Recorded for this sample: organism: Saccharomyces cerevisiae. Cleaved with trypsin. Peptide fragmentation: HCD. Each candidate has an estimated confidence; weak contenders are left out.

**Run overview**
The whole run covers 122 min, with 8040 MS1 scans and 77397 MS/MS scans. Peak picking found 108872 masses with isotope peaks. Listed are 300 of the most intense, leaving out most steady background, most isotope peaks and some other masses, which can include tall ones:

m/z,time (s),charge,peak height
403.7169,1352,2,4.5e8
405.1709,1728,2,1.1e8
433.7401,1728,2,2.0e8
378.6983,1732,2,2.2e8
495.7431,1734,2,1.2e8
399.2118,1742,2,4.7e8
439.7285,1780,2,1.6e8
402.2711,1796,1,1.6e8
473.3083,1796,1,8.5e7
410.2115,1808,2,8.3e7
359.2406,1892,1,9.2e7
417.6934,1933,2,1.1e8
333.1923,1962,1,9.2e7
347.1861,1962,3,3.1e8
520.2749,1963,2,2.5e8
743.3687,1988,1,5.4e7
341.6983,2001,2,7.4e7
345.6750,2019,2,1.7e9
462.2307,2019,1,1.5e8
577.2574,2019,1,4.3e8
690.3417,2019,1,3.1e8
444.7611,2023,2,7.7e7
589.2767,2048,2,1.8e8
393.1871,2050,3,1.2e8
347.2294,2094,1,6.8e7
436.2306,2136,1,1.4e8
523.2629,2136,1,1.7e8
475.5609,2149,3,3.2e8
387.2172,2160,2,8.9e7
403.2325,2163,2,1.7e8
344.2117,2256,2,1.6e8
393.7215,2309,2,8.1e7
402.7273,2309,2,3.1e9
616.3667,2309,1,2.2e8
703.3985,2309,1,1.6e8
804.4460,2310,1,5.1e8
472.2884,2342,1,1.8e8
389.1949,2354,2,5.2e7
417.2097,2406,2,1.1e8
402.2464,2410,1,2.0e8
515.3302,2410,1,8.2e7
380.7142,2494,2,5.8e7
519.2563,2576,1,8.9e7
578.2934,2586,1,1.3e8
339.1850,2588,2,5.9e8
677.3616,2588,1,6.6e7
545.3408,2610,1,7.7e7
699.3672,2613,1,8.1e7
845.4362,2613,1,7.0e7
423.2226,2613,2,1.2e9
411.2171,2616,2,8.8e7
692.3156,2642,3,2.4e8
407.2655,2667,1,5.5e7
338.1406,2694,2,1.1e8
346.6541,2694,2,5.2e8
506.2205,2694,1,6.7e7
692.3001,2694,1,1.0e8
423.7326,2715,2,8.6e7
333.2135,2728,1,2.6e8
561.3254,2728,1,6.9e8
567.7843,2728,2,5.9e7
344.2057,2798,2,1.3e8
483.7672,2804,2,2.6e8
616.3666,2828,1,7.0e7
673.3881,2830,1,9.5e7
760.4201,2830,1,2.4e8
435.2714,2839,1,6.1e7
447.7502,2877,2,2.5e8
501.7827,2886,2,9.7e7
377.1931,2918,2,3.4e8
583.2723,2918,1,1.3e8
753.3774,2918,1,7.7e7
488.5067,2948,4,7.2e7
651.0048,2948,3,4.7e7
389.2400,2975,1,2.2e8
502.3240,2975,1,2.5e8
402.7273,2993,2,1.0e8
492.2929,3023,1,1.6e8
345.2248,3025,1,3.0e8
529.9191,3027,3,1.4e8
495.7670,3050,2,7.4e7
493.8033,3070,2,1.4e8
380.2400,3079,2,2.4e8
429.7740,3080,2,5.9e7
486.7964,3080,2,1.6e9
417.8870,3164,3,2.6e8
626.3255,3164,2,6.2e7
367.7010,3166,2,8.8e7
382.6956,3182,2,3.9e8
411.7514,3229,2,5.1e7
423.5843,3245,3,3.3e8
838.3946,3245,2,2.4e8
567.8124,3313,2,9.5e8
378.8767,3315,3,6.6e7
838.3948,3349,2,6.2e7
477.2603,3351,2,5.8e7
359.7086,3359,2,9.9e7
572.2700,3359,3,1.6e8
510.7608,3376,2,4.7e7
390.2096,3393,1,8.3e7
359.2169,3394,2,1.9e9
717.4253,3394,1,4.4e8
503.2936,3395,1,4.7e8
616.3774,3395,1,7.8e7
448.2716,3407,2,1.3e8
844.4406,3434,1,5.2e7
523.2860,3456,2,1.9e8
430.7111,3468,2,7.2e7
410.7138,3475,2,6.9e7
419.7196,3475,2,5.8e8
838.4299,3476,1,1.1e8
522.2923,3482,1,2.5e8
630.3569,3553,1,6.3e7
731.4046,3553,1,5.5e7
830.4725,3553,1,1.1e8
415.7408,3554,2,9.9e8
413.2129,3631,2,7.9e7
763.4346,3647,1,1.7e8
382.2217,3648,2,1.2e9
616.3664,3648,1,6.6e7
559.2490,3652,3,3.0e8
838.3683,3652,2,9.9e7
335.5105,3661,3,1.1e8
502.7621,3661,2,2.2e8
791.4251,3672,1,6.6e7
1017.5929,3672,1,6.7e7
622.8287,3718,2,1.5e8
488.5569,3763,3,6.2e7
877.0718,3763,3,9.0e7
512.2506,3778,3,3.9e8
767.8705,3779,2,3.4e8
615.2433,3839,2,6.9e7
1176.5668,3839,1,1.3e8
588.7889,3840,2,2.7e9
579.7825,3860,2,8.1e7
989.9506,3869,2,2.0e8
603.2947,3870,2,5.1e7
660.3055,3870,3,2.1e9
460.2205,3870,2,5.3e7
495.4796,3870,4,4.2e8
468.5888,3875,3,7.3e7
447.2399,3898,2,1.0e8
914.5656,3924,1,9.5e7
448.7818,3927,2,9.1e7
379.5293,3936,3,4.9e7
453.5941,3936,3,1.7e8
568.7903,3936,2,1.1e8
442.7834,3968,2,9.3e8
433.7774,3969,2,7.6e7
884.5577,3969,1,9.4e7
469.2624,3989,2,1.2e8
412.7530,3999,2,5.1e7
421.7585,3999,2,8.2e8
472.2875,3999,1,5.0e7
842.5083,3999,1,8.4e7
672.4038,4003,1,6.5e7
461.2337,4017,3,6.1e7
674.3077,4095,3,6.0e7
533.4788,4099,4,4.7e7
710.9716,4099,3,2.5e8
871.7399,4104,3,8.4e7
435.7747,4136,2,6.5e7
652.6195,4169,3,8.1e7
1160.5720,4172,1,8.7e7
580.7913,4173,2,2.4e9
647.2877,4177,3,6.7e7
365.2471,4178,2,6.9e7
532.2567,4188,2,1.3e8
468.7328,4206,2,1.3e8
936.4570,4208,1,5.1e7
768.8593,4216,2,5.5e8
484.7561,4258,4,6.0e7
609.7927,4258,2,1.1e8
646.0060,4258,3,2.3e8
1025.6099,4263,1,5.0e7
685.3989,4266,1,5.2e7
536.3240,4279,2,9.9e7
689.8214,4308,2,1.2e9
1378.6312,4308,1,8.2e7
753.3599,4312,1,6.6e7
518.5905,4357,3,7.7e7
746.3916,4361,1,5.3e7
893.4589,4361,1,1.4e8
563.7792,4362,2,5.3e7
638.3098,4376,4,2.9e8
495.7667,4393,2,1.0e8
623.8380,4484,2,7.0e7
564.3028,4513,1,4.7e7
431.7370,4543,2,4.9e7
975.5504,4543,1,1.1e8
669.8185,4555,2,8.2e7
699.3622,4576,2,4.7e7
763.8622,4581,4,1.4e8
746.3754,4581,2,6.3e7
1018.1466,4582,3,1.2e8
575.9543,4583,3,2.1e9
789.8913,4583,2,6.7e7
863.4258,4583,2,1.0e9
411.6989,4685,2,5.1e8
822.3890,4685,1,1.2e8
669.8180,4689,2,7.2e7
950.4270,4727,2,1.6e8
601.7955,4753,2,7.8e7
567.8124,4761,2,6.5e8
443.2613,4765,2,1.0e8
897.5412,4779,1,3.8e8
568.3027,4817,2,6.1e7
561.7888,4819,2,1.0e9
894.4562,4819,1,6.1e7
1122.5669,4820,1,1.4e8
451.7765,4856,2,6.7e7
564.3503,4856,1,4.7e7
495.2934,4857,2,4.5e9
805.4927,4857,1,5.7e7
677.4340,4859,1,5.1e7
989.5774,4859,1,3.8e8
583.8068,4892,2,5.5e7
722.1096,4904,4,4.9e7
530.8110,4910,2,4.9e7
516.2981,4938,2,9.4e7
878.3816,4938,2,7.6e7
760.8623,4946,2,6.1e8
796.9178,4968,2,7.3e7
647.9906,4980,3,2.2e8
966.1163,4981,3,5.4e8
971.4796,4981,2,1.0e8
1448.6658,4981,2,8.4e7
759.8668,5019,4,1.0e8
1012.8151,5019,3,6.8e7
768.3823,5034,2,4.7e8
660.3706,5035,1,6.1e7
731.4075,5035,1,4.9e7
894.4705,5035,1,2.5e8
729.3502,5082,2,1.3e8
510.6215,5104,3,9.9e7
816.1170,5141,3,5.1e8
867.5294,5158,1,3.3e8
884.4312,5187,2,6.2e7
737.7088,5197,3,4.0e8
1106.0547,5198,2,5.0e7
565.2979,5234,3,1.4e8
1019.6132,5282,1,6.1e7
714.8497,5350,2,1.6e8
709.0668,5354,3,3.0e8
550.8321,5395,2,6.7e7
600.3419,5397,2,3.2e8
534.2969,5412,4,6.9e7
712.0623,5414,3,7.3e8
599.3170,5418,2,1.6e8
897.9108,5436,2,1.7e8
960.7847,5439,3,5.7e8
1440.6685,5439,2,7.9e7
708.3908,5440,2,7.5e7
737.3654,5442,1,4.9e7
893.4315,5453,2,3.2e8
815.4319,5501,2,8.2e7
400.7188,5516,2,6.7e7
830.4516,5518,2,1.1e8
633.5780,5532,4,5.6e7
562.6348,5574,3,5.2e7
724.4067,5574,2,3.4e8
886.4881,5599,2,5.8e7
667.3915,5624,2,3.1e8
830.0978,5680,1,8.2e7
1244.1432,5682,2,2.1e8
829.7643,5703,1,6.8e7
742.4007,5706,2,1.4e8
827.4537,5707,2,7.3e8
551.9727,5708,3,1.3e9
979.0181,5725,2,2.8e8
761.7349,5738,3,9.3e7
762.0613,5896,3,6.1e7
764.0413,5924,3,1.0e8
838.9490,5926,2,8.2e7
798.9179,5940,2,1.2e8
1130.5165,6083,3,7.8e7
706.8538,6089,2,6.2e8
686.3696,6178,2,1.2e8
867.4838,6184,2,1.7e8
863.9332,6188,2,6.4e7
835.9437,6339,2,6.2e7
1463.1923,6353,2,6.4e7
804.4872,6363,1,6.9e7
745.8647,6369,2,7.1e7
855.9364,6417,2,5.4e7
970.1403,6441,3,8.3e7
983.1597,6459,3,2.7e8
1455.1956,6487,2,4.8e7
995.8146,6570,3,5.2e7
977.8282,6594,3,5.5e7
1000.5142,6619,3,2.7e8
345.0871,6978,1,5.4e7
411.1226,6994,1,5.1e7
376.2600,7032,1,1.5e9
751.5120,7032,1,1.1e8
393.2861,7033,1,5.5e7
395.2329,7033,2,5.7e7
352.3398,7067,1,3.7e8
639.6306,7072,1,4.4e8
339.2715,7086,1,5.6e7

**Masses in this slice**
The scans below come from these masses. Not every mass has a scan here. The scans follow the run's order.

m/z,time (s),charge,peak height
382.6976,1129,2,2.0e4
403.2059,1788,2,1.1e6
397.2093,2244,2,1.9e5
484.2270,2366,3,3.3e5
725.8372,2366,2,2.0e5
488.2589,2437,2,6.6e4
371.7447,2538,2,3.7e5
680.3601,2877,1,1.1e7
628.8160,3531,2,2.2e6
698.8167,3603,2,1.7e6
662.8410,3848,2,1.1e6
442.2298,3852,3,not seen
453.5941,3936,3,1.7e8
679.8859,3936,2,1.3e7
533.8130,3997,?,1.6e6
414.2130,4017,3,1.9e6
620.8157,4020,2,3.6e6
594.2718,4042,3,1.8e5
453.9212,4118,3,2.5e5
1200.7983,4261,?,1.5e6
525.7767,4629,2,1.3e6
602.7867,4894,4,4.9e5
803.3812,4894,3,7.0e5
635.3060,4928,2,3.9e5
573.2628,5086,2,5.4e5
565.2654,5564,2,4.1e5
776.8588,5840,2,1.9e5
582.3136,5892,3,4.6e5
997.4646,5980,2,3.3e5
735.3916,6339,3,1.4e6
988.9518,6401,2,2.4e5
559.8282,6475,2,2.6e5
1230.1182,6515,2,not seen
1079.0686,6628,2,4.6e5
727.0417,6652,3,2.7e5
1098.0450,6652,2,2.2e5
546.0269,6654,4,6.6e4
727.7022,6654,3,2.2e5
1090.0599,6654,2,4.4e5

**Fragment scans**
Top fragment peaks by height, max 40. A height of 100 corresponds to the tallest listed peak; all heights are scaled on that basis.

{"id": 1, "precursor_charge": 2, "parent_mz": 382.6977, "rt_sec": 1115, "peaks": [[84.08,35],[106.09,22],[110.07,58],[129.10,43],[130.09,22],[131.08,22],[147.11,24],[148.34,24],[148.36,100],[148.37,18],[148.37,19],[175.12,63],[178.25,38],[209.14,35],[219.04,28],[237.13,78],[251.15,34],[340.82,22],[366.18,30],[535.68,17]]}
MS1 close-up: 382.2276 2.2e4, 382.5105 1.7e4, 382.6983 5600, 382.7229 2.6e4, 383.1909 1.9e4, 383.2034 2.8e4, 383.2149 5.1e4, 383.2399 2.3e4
Best match: no reliable match

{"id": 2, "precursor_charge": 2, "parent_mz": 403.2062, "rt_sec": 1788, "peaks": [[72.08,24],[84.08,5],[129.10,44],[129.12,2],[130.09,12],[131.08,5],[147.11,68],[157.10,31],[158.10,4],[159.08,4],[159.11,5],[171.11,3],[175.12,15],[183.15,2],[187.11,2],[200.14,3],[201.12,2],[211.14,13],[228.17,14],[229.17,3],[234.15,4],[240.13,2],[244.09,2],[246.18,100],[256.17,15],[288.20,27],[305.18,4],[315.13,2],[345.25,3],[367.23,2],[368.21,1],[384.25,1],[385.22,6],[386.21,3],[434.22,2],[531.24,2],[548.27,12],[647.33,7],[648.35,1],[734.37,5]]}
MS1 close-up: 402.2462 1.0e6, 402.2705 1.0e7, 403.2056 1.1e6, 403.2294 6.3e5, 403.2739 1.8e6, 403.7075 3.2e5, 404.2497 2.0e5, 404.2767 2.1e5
Best match: ASVNEASK
Chance of being right: 99%
Not ruled out: n/a
Assignments: y1 147.11, y2 234.15, y3 305.18, y4 434.22, y5 548.27, y6 647.33, y7 734.37, b2 159.08, y1-H2O 129.10, y1-NH3 130.09, y5-NH3 531.24, b3-H2O 240.13, a2 131.08, int. NEA 315.13, V immonium 72.08, K-NH3 immonium 84.08

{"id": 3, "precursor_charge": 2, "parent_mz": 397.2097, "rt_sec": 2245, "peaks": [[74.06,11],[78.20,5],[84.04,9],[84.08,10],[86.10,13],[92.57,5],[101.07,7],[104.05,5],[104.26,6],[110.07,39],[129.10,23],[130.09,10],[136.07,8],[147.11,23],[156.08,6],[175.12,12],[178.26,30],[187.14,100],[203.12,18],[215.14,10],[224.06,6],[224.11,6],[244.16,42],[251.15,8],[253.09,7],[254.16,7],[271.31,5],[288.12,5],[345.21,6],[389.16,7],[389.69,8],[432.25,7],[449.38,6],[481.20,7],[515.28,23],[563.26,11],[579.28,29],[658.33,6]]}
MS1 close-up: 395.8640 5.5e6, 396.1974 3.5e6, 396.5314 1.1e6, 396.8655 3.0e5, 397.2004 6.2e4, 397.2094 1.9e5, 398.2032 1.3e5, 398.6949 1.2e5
Best match: TIM[+15.9949]STPK
Chance of being right: 99%
Not ruled out: n/a
Assignments: y1 147.11, y2 244.16, y3 345.21, y4 432.25, y5 579.28, b2 215.14, y1-H2O 129.10, y1-NH3 130.09, y5-CH4SO 515.28, a1 74.06, a2 187.14, K-NH3 immonium 84.08, L/I immonium 86.10, M immonium 104.05

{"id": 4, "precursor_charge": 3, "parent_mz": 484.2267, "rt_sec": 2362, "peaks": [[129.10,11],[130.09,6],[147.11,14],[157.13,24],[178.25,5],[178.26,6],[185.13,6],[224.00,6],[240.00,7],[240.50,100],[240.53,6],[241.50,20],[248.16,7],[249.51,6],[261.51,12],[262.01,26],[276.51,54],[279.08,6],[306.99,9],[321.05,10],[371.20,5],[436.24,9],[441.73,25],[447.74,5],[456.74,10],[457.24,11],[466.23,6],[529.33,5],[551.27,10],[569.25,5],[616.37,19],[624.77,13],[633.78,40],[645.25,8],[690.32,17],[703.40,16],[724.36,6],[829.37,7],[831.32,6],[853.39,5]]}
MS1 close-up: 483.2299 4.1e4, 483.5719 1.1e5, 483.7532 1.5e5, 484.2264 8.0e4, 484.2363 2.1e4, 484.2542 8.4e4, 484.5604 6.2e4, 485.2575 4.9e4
Best match: ALERDEDADSTTK
Chance of being right: 99%
Not ruled out: n/a
Assignments: y1 147.11, y2 248.16, y4 436.24, y5 551.27, y10^2 569.25, y11^2 633.78, y12^2 690.32, b2 185.13, b7 829.37, y1-H2O 129.10, y1-NH3 130.09, y11-H2O^2 624.77, a2 157.13

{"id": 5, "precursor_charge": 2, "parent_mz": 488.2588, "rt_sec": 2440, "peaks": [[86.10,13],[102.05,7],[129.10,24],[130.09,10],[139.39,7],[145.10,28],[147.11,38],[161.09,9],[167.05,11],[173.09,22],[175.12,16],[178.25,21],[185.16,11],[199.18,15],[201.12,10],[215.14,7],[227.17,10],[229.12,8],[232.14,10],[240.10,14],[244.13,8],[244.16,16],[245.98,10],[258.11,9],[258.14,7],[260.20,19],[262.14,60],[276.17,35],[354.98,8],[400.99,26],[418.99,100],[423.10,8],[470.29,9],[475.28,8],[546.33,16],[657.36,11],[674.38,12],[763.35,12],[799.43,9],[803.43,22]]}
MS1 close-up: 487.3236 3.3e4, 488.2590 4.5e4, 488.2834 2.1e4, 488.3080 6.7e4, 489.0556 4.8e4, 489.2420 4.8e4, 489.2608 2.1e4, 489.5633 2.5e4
Best match: TAEQASQIK
Chance of being right: 99%
Not ruled out: n/a
Assignments: y1 147.11, y2 260.20, y4 475.28, y5 546.33, y6 674.38, y7 803.43, b2 173.09, y1-H2O 129.10, y1-NH3 130.09, y6-NH3 657.36, a2 145.10, L/I immonium 86.10, E immonium 102.05

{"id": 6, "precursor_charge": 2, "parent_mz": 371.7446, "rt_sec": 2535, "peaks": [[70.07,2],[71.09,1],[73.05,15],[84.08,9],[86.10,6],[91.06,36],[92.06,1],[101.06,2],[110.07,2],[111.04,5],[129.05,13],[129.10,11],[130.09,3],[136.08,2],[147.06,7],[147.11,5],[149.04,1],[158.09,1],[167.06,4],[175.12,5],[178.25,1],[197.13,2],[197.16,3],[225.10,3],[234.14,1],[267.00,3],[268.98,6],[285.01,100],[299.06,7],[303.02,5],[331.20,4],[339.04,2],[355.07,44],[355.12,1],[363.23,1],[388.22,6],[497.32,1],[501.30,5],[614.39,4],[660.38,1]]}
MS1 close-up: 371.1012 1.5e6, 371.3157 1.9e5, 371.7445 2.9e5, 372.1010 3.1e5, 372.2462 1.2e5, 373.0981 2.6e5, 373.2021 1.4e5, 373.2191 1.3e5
Best match: KLLGPSK
Chance of being right: 90%
Not ruled out: n/a
Assignments: y1 147.11, y2 234.14, y3 331.20, y4 388.22, y5 501.30, y6 614.39, y1-H2O 129.10, y1-NH3 130.09, parent-NH3^2 363.23, P immonium 70.07, K-NH3 immonium 84.08, L/I immonium 86.10

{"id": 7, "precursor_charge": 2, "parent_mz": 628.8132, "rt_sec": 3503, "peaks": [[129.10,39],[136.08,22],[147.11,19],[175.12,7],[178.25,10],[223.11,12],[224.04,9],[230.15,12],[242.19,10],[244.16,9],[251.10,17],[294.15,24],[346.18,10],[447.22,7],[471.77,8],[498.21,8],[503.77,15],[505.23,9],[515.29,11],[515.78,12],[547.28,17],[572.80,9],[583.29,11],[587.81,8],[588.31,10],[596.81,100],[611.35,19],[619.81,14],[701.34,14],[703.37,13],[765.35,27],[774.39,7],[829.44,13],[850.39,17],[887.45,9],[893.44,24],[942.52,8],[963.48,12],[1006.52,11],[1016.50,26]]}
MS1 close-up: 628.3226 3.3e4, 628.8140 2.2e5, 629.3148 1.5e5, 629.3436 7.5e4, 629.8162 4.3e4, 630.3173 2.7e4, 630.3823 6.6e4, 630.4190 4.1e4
Best match: YSLKDNEIM[+15.9949]K
Chance of being right: 99%
Not ruled out: n/a
Assignments: y1 147.11, y2 294.15, y6 765.35, y7 893.44, y7^2 447.22, y8 1006.52, y8^2 503.77, y9^2 547.28, b2 251.10, b7 850.39, b8 963.48, y1-H2O 129.10, y2-CH4SO 230.15, y6-CH4SO 701.34, y7-CH4SO 829.44, y8-CH4SO 942.52, y8-CH4SO^2 471.77, y9-CH4SO^2 515.29, b3-H2O 346.18, a2 223.11, parent-CH4SO^2 596.81, parent-H2O^2 619.81, Y immonium 136.08, y9-CH4SO^2 13C 515.78

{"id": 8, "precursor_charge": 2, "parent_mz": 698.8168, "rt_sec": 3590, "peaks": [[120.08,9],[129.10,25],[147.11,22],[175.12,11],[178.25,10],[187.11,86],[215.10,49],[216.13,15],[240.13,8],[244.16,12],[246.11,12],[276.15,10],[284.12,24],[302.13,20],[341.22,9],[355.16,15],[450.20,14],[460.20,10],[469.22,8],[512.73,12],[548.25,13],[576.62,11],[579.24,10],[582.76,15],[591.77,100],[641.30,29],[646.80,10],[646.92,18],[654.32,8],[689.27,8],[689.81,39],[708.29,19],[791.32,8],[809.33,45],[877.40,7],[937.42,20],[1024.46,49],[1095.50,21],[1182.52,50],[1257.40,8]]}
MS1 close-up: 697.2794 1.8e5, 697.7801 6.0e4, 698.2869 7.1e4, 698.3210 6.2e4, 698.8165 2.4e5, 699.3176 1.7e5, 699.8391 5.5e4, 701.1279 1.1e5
Best match: DVSASKTEEC[+71.0371]EK
Chance of being right: 90%
Not ruled out: n/a
Assignments: y1 147.11, y2 276.15, y3 450.20, y4 579.24, y5 708.29, y6 809.33, y7 937.42, y7^2 469.22, y8 1024.46, y8^2 512.73, y9 1095.50, y9^2 548.25, y10 1182.52, y10^2 591.77, y11^2 641.30, b2 215.10, b3 302.13, b5 460.20, y1-H2O 129.10, y6-H2O 791.32, y10-H2O^2 582.76, b3-H2O 284.12, b4-H2O 355.16, a2 187.11, parent-H2O^2 689.81, int. SK 216.13, int. SAS 246.11

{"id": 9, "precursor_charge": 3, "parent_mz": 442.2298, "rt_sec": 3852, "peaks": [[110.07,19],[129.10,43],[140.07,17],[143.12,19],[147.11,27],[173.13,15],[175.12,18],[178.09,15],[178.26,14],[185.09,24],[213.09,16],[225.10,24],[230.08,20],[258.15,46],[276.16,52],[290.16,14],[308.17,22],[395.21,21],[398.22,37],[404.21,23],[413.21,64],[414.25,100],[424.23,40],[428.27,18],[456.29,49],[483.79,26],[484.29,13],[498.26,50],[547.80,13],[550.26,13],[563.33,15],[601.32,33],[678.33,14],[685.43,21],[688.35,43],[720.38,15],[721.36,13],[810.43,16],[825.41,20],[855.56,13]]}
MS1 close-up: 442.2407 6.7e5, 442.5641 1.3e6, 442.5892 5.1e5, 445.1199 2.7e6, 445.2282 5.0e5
Best match: ETVGIHSPIDEK
Chance of being right: 99%
Not ruled out: n/a
Assignments: y1 147.11, y2 276.16, y5 601.32, y6 688.35, y7 825.41, y7^2 413.21, y9^2 498.26, y10^2 547.80, y1-H2O 129.10, y2-H2O 258.15, y7-H2O^2 404.21, b2-H2O 213.09, int. GIH 308.17, int. GIHS 395.21, H immonium 110.07

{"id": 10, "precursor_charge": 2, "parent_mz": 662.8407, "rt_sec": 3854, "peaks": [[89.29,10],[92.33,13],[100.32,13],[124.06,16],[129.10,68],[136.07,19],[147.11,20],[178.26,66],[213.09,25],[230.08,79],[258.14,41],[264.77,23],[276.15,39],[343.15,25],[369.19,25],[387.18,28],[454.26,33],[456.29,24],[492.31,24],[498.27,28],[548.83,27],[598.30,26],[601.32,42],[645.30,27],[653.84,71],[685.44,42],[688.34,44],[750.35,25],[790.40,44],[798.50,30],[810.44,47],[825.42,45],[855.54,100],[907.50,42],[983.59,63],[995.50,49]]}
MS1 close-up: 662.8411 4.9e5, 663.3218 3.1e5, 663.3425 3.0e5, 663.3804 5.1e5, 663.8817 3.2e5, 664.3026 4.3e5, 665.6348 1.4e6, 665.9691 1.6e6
Same neutral mass as scan 9, at another charge and at about the same time. The peaks in common include scan 9's y1, y2, y5, y6, y7 and y9^2.
Best match: ETVGIHSPIDEK
Chance of being right: 99%
Not ruled out: n/a
Assignments: y1 147.11, y2 276.15, y5 601.32, y6 688.34, y7 825.42, y9 995.50, y9^2 498.27, b4 387.18, y1-H2O 129.10, y2-H2O 258.14, b2-H2O 213.09, parent-H2O^2 653.84

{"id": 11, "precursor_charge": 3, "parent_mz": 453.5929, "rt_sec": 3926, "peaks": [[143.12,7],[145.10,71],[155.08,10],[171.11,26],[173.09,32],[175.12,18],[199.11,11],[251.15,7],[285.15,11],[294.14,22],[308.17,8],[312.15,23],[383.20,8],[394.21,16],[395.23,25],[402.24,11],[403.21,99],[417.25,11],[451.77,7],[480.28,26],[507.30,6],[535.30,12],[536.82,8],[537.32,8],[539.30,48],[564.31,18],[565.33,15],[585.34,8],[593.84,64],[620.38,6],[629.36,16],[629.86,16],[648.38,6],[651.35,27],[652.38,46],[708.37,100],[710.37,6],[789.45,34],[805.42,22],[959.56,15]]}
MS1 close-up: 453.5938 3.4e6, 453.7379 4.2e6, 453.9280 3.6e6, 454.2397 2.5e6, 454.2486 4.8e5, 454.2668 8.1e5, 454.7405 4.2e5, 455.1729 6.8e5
Best match: TAGGIGLHIHNIR
Chance of being right: 99%
Not ruled out: n/a
Assignments: y1 175.12, y3 402.24, y4 539.30, y5 652.38, y6 789.45, y6^2 395.23, y7^2 451.77, y8 959.56, y8^2 480.28, y9^2 536.82, y10^2 565.33, y11^2 593.84, y12^2 629.36, b2 173.09, y11-NH3^2 585.34, b2-H2O 155.08, a2 145.10, int. GI-CO 143.12, int. GI 171.11, int. LH 251.15, int. GGIG 285.15, int. GLH 308.17, y9^2 13C 537.32, y12^2 13C 629.86
Likely co-fragmented peptide: TPGSFIER/2 at m/z 453.74, with b2 199.11, y3 417.25, y4 564.31, y5 651.35, y6 708.37, y7 805.42

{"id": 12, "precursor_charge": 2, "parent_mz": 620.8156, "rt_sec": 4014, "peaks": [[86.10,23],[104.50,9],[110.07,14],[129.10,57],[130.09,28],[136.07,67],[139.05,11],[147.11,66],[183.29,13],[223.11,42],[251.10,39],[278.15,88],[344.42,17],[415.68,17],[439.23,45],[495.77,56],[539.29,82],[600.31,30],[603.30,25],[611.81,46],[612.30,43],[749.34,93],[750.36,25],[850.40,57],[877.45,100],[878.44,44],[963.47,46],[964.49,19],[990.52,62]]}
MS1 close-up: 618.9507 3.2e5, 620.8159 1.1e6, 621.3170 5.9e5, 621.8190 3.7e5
Relative to scan 7, the neutral mass is about 16.00 Da lighter. Shared peaks include scan 7's b2, b7, b8 and y1. Shifted by that mass, divided by the ion's charge: that scan's y2 to 278.15, y6 to 749.34, y7 to 877.45, y7^2 to 439.23, y8 to 990.52.
Best match: YSLKDNEIMK
Chance of being right: 99%
Not ruled out: n/a
Assignments: y1 147.11, y2 278.15, y6 749.34, y7 877.45, y7^2 439.23, y8 990.52, y8^2 495.77, y9^2 539.29, b2 251.10, b7 850.40, b8 963.47, y1-H2O 129.10, y1-NH3 130.09, a2 223.11, parent-H2O^2 611.81, parent-NH3^2 612.30, L/I immonium 86.10, Y immonium 136.07

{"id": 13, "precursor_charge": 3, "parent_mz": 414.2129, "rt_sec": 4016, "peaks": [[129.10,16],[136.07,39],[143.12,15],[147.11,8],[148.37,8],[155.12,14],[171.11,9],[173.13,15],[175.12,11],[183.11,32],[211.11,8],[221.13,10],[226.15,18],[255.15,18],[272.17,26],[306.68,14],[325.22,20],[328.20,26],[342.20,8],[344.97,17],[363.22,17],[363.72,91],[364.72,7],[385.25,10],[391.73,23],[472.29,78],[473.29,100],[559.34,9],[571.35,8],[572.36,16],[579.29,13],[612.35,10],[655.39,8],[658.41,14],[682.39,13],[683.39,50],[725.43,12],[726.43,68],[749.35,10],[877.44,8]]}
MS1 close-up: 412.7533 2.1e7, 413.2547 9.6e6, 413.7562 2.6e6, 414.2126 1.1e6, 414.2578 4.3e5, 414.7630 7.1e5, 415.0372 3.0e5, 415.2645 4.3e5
The same neutral mass as scan 12, in a different charge state and at about the same time. The peaks in common include scan 12's y1, y6 and y7.
Best match: YSLKDNEIMK
Chance of being right: 90%
Not ruled out: n/a
Assignments: y1 147.11, y6 749.35, y7 877.44, y1-H2O 129.10, Y immonium 136.07

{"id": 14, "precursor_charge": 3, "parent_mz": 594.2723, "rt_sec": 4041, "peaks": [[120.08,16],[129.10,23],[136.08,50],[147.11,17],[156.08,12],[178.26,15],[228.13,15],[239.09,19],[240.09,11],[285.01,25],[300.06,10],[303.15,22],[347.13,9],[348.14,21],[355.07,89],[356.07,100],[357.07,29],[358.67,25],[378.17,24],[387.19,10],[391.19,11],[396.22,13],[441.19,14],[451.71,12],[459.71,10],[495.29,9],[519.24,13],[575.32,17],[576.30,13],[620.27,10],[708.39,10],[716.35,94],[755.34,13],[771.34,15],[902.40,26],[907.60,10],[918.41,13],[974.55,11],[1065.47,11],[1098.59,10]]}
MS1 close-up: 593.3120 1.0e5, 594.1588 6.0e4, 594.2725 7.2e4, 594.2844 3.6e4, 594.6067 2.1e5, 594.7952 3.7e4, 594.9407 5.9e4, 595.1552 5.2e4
Best match: KDSHSAEFYPDIDEK
Chance of being right: 90%
Not ruled out: n/a
Assignments: y1 147.11, y3 391.19, y6 716.35, y6^2 358.67, b7 755.34, b7^2 378.17, b8 902.40, b8^2 451.71, b9 1065.47, y1-H2O 129.10, F immonium 120.08, Y immonium 136.08

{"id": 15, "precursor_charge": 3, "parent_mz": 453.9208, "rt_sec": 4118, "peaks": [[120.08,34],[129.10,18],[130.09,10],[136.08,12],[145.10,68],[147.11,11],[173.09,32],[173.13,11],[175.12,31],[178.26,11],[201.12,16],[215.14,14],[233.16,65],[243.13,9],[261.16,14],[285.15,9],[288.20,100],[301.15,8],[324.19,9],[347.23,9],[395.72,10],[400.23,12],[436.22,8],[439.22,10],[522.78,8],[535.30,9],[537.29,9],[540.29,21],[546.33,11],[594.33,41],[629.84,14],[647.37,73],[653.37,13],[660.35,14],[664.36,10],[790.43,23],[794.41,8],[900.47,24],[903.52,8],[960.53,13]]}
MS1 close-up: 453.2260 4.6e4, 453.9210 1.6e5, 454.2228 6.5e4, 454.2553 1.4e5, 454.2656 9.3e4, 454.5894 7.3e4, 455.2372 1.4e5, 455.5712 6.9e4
Compared with scan 11, the neutral mass is about 0.98 Da heavier. The peaks in common include scan 11's b2 and y1. Moved by the same mass, divided by the ion's charge: that scan's y4 to 540.29, y5 to 653.37, y6 to 790.43, y6^2 to 395.72, y8 to 960.53.
Best match: TAGGIGLHIHN[+0.9840]IR
Chance of being right: 99%
Not ruled out: n/a
Assignments: y1 175.12, y2 288.20, y4 540.29, y5 653.37, y6 790.43, y6^2 395.72, y7 903.52, y8 960.53, y11^2 594.33, b2 173.09, a2 145.10, int. GGIG 285.15

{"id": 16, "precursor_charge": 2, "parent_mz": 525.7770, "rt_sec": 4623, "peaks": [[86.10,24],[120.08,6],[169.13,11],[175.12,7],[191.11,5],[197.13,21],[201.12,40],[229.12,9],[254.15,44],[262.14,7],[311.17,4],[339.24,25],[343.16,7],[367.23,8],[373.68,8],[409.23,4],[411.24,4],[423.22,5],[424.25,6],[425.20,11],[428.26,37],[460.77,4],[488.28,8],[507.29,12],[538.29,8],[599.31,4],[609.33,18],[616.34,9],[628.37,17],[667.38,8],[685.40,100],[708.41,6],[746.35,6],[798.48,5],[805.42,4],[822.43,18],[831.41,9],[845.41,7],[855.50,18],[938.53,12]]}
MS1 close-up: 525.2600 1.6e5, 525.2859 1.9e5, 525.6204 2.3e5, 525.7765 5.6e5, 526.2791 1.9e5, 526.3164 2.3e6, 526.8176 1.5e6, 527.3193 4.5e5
Best match: DLNVAIYDK
Chance of being right: 99%
Not ruled out: n/a
Assignments: y2 262.14, y3 425.20, y4 538.29, y5 609.33, y6 708.41, y7 822.43, b2 229.12, b3 343.16, y7-NH3 805.42, a2 201.12, L/I immonium 86.10

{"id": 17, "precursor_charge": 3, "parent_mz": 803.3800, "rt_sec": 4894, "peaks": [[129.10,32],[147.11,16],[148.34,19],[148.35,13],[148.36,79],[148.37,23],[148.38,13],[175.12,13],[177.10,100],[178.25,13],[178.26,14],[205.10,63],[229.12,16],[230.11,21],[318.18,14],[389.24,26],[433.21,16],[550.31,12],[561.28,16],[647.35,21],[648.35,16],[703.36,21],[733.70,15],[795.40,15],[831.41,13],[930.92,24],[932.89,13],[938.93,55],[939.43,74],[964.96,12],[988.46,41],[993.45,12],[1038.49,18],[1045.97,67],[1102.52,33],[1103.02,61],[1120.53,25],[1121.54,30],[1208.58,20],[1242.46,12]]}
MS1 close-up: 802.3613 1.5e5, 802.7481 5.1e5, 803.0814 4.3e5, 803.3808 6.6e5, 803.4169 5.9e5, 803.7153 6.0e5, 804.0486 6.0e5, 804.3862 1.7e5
Best match: GFLDVSEENHEEDYNLKLEK
Chance of being right: 90%
Not ruled out: n/a
Assignments: y1 147.11, y3 389.24, y15^2 938.93, y16^2 988.46, y17^2 1045.97, y18^2 1102.52, b2 205.10, b3 318.18, b4 433.21, y1-H2O 129.10, a2 177.10, y15^2 13C 939.43, y18^2 13C 1103.02

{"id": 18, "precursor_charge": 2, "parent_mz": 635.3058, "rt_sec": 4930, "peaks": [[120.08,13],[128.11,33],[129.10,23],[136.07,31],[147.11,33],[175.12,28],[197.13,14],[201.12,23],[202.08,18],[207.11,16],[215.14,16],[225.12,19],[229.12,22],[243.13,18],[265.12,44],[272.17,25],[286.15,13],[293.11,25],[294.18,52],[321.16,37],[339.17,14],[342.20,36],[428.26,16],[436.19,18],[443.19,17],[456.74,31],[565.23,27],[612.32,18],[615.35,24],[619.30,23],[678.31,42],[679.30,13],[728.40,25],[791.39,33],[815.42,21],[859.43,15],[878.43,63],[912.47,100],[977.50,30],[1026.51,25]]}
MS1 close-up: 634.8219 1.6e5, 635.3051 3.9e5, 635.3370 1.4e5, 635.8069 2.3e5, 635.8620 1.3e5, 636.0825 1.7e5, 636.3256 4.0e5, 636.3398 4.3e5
Best match: EYVSLLEDC[+71.0371]K
Chance of being right: 90%
Not ruled out: n/a
Assignments: y1 147.11, y2 321.16, y3 436.19, y4 565.23, y5 678.31, y6 791.39, y7 878.43, y8 977.50, b2 293.11, y1-H2O 129.10, a2 265.12, Y immonium 136.07

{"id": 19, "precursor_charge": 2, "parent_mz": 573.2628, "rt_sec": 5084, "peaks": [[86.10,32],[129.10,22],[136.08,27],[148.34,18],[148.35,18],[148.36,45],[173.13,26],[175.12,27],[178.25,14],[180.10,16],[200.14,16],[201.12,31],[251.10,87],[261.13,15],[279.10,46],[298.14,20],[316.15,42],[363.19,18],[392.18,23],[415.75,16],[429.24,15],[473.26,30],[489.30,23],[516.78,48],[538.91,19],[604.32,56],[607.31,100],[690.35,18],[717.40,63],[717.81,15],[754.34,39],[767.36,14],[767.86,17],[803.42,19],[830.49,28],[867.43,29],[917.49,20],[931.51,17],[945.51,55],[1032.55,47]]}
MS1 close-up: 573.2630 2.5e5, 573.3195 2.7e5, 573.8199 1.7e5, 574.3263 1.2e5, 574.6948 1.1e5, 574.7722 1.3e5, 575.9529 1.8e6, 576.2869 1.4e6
Best match: DYLM[+15.9949]PFTDK
Chance of being right: 99%
Not ruled out: n/a
Assignments: y3 363.19, y5 607.31, y6 754.34, y7 867.43, b2 279.10, b3 392.18, y1-H2O 129.10, y7-CH4SO 803.42, a2 251.10, L/I immonium 86.10, Y immonium 136.08

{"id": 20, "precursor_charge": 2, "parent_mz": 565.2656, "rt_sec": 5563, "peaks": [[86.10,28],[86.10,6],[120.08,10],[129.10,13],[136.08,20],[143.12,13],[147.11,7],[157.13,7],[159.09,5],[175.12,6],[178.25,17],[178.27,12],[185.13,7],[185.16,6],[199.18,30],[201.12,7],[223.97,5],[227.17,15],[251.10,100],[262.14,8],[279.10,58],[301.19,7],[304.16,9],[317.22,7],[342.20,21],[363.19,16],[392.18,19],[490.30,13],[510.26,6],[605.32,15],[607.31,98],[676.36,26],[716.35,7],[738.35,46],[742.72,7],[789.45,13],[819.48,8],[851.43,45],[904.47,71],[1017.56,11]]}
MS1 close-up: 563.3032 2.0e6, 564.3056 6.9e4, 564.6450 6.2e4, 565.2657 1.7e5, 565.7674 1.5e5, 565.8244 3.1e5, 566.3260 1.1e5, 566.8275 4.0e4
Relative to scan 19, this peptide measures about 15.99 Da lighter. Shared peaks include that scan's b2, b3, y3 and y5. Shifted by that mass: that scan's y6 to 738.35, y7 to 851.43.
Best match: DYLMPFTDK
Chance of being right: 99%
Not ruled out: n/a
Assignments: y1 147.11, y2 262.14, y3 363.19, y4 510.26, y5 607.31, y5^2 304.16, y6 738.35, y7 851.43, b2 279.10, b3 392.18, y1-H2O 129.10, a2 251.10, L/I immonium 86.10, F immonium 120.08, Y immonium 136.08
Likely co-fragmented peptide: ILDLADITTR/2 at m/z 565.82, with y1 175.12, b2 227.17, b3 342.20, y4 490.30, y5 605.32, y6 676.36, y8 904.47, y9 1017.56

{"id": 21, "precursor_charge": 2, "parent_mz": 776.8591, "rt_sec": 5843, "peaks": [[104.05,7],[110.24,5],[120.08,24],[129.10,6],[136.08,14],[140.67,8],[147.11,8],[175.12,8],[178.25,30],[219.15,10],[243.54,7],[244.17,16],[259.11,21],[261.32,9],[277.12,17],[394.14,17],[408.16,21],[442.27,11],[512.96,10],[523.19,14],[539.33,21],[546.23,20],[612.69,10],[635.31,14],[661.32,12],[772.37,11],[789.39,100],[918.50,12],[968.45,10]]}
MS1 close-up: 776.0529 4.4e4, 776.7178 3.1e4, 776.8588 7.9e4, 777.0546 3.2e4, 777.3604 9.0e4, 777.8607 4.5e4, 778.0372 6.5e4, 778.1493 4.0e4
Best match: [+42.0106]-SFMDQIPGGGNYPK
Chance of being right: 99%
Not ruled out: n/a
Assignments: y1 147.11, y2 244.17, y6 635.31, y8 789.39, b2 277.12, b3 408.16, b4 523.19, y1-H2O 129.10, y8-NH3 772.37, b2-H2O 259.11, int. PGGGNY 546.23, M immonium 104.05, F immonium 120.08, Y immonium 136.08

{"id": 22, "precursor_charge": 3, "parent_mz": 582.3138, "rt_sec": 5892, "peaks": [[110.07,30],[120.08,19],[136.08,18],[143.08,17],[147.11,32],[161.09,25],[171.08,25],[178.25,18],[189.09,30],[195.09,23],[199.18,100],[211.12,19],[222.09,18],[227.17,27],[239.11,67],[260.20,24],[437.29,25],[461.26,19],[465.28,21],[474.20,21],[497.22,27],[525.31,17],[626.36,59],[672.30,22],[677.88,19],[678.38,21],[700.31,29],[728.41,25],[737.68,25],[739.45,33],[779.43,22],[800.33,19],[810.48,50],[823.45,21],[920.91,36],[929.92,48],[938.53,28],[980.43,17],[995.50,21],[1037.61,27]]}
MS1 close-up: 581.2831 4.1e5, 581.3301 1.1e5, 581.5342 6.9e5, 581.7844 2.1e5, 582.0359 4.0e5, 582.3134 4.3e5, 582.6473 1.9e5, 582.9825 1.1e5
Best match: STTTM[+15.9949]GLVQALTAHLGK
Chance of being right: 99%
Not ruled out: n/a
Assignments: y1 147.11, y5 525.31, y6 626.36, y7 739.45, y8 810.48, y9 938.53, y10 1037.61, y13^2 677.88, y14^2 728.41, b2 189.09, y9-NH3^2 461.26, b2-H2O 171.08, a2 161.09, H immonium 110.07, y13^2 13C 678.38

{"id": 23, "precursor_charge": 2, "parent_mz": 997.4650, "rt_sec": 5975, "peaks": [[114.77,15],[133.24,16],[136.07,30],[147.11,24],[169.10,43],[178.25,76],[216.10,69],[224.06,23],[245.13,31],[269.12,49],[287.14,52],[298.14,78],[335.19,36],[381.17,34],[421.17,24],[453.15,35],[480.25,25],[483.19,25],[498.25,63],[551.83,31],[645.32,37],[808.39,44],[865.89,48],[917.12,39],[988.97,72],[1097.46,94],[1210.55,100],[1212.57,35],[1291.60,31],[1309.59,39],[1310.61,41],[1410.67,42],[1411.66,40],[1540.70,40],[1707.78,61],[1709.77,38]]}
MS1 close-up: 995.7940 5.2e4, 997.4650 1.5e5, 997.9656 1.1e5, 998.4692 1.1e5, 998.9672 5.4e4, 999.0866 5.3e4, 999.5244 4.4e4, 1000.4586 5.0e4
Best match: QSAPAETVIC[+71.0371]DYFYTSK
Chance of being right: 90%
Not ruled out: n/a
Assignments: y1 147.11, y3 335.19, y4 498.25, y5 645.32, y6 808.39, y8 1097.46, y9 1210.55, y10 1309.59, y11 1410.67, y14 1707.78, b2 216.10, b3 287.14, y4-H2O 480.25, y10-H2O 1291.60, b3-H2O 269.12, parent-NH3^2 988.97, int. AP 169.10, int. PAE 298.14, Y immonium 136.07

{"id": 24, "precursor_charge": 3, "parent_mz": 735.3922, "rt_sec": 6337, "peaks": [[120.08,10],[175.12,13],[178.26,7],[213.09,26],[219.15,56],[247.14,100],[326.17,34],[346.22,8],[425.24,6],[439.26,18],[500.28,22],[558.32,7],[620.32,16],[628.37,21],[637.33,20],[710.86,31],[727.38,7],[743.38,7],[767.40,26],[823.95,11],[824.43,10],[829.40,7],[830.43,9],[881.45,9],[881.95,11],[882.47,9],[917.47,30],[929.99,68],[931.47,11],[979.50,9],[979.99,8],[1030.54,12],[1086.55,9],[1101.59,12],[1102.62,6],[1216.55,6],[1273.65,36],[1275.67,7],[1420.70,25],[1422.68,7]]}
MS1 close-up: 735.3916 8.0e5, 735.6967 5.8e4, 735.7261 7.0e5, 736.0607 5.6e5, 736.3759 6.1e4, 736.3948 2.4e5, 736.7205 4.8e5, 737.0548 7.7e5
Best match: VFVPDILFGDAISSDKPIDR
Chance of being right: 99%
Not ruled out: n/a
Assignments: y1 175.12, y4 500.28, y5 628.37, y7 830.43, y8 917.47, y9 1030.54, y10 1101.59, y12 1273.65, y12^2 637.33, y13 1420.70, y13^2 710.86, y14^2 767.40, y15^2 823.95, y16^2 881.45, y17^2 929.99, y17^3 620.32, y18^2 979.50, b2 247.14, b3 346.22, a2 219.15, int. PD 213.09, int. PDI 326.17, int. VPDI 425.24, int. PDIL 439.26, F immonium 120.08, y16^2 13C 881.95

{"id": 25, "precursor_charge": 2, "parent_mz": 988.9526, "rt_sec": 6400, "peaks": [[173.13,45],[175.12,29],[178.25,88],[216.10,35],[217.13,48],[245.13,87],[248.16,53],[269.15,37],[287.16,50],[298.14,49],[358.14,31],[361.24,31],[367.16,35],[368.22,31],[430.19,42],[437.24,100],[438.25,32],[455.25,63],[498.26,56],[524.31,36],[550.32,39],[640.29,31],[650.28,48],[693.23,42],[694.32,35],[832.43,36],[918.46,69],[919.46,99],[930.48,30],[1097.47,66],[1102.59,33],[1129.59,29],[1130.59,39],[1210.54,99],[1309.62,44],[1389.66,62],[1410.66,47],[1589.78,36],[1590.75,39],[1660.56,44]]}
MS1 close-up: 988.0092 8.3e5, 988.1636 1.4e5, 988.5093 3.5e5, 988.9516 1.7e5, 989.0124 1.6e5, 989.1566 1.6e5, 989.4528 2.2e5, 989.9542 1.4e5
Against scan 23, the neutral mass is about 17.02 Da lighter. Shared peaks include that scan's y4, y8, y9, y10 and y11.
Best match: [-17.0265]-QSAPAETVIC[+71.0371]DYFYTSK
Chance of being right: 90%
Not ruled out: n/a
Assignments: y4 498.26, y8 1097.47, y9 1210.54, y10 1309.62, y11 1410.66, b4 367.16, b7-H2O 650.28, int. PAE 298.14

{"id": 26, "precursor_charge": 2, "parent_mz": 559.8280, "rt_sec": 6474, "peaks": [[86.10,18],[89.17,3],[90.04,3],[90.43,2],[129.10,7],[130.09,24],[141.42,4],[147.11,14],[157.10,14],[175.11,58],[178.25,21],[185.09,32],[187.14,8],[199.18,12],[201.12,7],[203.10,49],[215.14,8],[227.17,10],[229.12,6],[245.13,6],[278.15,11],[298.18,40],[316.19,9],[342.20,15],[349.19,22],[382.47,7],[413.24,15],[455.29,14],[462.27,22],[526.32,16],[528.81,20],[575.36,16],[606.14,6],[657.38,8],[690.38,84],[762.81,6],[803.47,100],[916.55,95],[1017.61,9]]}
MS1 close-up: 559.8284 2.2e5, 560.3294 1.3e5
Best match: TTLLDILAMK
Chance of being right: 99%
Not ruled out: n/a
Assignments: y1 147.11, y2 278.15, y3 349.19, y4 462.27, y5 575.36, y6 690.38, y7 803.47, y8 916.55, y9 1017.61, b2 203.10, b3 316.19, b6 657.38, y1-H2O 129.10, y1-NH3 130.09, b2-H2O 185.09, b3-H2O 298.18, a2 175.11, int. TL-CO 187.14, int. LL-CO 199.18, int. LD-CO 201.12, int. TL 215.14, int. LL 227.17, int. LD 229.12, int. LLD 342.20, int. DILA 413.24, int. LLDI 455.29, L/I immonium 86.10

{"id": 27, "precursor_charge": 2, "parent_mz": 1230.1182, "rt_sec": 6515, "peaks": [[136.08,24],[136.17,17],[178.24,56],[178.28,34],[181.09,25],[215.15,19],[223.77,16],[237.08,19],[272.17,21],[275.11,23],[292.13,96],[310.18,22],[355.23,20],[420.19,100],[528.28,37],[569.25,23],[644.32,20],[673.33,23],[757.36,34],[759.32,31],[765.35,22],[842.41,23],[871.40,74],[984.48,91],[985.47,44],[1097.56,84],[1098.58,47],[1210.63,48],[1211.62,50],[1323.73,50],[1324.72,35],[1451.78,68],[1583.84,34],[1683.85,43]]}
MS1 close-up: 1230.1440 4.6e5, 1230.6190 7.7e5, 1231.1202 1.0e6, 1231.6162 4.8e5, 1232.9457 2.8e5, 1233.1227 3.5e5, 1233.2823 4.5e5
Best match: YQQLNETMGALLLLNNDFAYK
Chance of being right: 99%
Not ruled out: n/a
Assignments: y2 310.18, y4 528.28, y6 757.36, y7 871.40, y8 984.48, y9 1097.56, y10 1210.63, y11 1323.73, y13 1451.78, y15 1683.85, b2 292.13, b3 420.19, b2-NH3 275.11, b6-NH3 759.32, int. GALL 355.23, Y immonium 136.08

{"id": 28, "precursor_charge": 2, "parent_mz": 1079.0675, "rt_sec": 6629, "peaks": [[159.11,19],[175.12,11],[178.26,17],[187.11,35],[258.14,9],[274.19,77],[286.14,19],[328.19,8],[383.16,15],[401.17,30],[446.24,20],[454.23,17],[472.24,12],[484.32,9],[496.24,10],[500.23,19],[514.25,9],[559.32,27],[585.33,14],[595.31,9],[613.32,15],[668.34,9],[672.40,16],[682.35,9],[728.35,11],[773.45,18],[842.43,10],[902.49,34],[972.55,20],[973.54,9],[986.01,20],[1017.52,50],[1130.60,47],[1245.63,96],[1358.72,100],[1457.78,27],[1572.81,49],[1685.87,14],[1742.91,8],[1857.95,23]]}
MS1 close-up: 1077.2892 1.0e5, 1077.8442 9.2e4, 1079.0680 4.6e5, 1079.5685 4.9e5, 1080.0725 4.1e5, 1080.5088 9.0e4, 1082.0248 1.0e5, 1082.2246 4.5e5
Best match: SVIDGLDVLDLDETILGDVR
Chance of being right: 99%
Not ruled out: n/a
Assignments: y1 175.12, y2 274.19, y4 446.24, y5 559.32, y6 672.40, y7 773.45, y8 902.49, y9 1017.52, y10 1130.60, y11 1245.63, y12 1358.72, y13 1457.78, y14 1572.81, y16 1742.91, y17 1857.95, y18^2 986.01, b2 187.11, b5 472.24, b6 585.33, b5-H2O 454.23, a2 159.11, int. IDG 286.14, int. VID 328.19, int. DGLD 401.17

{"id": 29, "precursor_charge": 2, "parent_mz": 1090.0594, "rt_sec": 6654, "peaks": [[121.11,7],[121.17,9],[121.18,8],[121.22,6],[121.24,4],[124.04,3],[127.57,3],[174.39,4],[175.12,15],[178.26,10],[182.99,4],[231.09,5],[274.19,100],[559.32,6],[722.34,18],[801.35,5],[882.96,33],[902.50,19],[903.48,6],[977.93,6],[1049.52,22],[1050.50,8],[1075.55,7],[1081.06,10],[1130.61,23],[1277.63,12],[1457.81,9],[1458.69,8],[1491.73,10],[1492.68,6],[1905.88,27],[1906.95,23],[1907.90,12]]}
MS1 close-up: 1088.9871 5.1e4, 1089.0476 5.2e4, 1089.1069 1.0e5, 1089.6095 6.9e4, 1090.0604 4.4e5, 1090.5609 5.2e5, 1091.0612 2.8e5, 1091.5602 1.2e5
Best match: SVIDGLDVLDLDETILGDVR plus a sodium ion in place of a proton (+21.982 Da), site not determined
Chance of being right: 40%
Not ruled out: n/a
Assignments: y1 175.12, y2 274.19, y5 559.32, y8 902.50, y10 1130.61, b7 722.34, b10 1049.52, b12 1277.63, parent-H2O^2 1081.06

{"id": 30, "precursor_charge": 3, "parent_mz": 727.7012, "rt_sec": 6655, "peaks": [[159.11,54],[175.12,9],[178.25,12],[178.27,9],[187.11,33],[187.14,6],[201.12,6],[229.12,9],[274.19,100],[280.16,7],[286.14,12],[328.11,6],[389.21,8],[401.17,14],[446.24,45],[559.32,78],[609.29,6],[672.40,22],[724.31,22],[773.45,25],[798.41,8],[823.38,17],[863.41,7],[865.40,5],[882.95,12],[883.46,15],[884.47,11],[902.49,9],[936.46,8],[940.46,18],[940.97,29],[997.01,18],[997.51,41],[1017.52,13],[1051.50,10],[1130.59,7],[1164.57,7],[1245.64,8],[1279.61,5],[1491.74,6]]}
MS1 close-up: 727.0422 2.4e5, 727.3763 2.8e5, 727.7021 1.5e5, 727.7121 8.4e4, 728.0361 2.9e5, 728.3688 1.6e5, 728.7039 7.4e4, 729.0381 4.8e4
Compared with scan 28, the neutral mass is about 23.96 Da heavier. Shared peaks include that scan's y4, y5, y6, y7, y8, y9, y10 and y11.
Best match: SVIDGLDVLDLDETILGDVR with an aluminium ion in place of three protons (+23.958 Da); the site is not settled
Chance of being right: 90%
Not ruled out: n/a
Assignments: y1 175.12, y2 274.19, y3 389.21, y4 446.24, y5 559.32, y5^2 280.16, y6 672.40, y7 773.45, y8 902.49, y9 1017.52, y10 1130.59, y11 1245.64, b2 187.11, b7 724.31, b8 823.38, b9 936.46, b10 1051.50, b11 1164.57, b12 1279.61, a2 159.11, int. ID-CO 201.12, int. ID 229.12, int. IDG 286.14

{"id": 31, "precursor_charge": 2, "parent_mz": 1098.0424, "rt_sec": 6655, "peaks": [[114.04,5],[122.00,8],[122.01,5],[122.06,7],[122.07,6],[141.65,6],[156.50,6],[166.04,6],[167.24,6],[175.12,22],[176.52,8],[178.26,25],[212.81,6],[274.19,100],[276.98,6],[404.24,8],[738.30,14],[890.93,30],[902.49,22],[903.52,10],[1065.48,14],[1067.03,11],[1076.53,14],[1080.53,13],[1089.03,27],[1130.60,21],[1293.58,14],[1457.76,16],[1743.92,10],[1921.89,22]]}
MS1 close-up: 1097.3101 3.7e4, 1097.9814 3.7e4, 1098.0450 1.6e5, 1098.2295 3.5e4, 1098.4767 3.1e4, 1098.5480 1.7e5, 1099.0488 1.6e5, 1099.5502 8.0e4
Best match: SVIDGLDVLDLDETILGDVR, carrying a calcium ion in place of two protons (+37.947 Da) at an undetermined site
Chance of being right: 40%
Not ruled out: n/a
Assignments: y1 175.12, y2 274.19, y8 902.49, y10 1130.60, y13 1457.76, b7 738.30, b10 1065.48, b12 1293.58, b18 1921.89, parent-H2O^2 1089.03

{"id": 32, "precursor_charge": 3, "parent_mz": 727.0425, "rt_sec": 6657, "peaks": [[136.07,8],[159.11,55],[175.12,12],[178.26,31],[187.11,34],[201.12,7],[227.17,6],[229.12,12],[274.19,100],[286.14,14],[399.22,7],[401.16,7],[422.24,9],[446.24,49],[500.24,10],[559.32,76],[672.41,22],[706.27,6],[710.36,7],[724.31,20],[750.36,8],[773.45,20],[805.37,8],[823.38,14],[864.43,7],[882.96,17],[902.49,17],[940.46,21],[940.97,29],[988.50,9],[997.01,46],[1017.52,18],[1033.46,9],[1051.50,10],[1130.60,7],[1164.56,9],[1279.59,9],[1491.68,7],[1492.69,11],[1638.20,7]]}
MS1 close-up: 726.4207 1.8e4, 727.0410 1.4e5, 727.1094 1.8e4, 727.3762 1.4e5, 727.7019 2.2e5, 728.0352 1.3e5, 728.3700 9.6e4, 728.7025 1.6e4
Relative to scan 28, this peptide measures about 21.99 Da heavier. The peaks in common include that scan's y2, y4, y5, y6, y7, y8, y9 and y10. Shifted by that mass, divided by the ion's charge: scan 28's y18^2 to 997.01.
Best match: SVIDGLDVLDLDETILGDVR, carrying a sodium ion in place of a proton (+21.982 Da) at an undetermined site
Chance of being right: 90%
Not ruled out: n/a
Assignments: y1 175.12, y2 274.19, y4 446.24, y5 559.32, y6 672.41, y7 773.45, y8 902.49, y9 1017.52, y10 1130.60, y16^2 882.96, y17^2 940.46, y18^2 997.01, b2 187.11, y18-NH3^2 988.50, a2 159.11, int. ID-CO 201.12, int. IL 227.17, int. ID 229.12, int. IDG 286.14, int. IDGL 399.22, y17^2 13C 940.97

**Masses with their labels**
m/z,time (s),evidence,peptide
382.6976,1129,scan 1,not assigned
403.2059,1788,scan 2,ASVNEASK
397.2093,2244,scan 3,TIM[+15.9949]STPK
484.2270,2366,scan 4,ALERDEDADSTTK
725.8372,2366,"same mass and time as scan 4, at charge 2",ALERDEDADSTTK
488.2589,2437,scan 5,TAEQASQIK
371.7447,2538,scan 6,KLLGPSK
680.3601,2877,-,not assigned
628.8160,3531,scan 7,YSLKDNEIM[+15.9949]K
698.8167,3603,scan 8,DVSASKTEEC[+71.0371]EK
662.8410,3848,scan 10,ETVGIHSPIDEK
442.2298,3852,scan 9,ETVGIHSPIDEK
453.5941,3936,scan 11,TAGGIGLHIHNIR
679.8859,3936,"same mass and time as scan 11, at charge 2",TAGGIGLHIHNIR
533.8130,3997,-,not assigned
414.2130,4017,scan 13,YSLKDNEIMK
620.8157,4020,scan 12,YSLKDNEIMK
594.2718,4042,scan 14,KDSHSAEFYPDIDEK
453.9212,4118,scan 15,TAGGIGLHIHN[+0.9840]IR
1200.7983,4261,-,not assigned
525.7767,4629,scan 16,DLNVAIYDK
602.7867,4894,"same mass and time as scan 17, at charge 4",GFLDVSEENHEEDYNLKLEK
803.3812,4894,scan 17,GFLDVSEENHEEDYNLKLEK
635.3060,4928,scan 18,EYVSLLEDC[+71.0371]K
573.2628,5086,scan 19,DYLM[+15.9949]PFTDK
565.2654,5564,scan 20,DYLMPFTDK
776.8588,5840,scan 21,[+42.0106]-SFMDQIPGGGNYPK
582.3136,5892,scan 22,STTTM[+15.9949]GLVQALTAHLGK
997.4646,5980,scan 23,QSAPAETVIC[+71.0371]DYFYTSK
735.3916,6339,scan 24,VFVPDILFGDAISSDKPIDR
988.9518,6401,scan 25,[-17.0265]-QSAPAETVIC[+71.0371]DYFYTSK
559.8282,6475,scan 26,TTLLDILAMK
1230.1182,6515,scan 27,YQQLNETMGALLLLNNDFAYK
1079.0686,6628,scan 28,SVIDGLDVLDLDETILGDVR
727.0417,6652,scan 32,"SVIDGLDVLDLDETILGDVR and a sodium ion in place of a proton (+21.982 Da), position not fixed by the fragments"
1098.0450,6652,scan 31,SVIDGLDVLDLDETILGDVR with a calcium ion in place of two protons (+37.947 Da); the site is not settled (only a guess)
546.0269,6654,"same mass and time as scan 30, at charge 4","SVIDGLDVLDLDETILGDVR, carrying an aluminium ion in place of three protons (+23.958 Da) at an undetermined site"
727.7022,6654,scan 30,SVIDGLDVLDLDETILGDVR with an aluminium ion in place of three protons (+23.958 Da); the site is not settled
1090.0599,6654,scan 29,SVIDGLDVLDLDETILGDVR with a sodium ion in place of a proton (+21.982 Da) (unlocalised) (only a guess)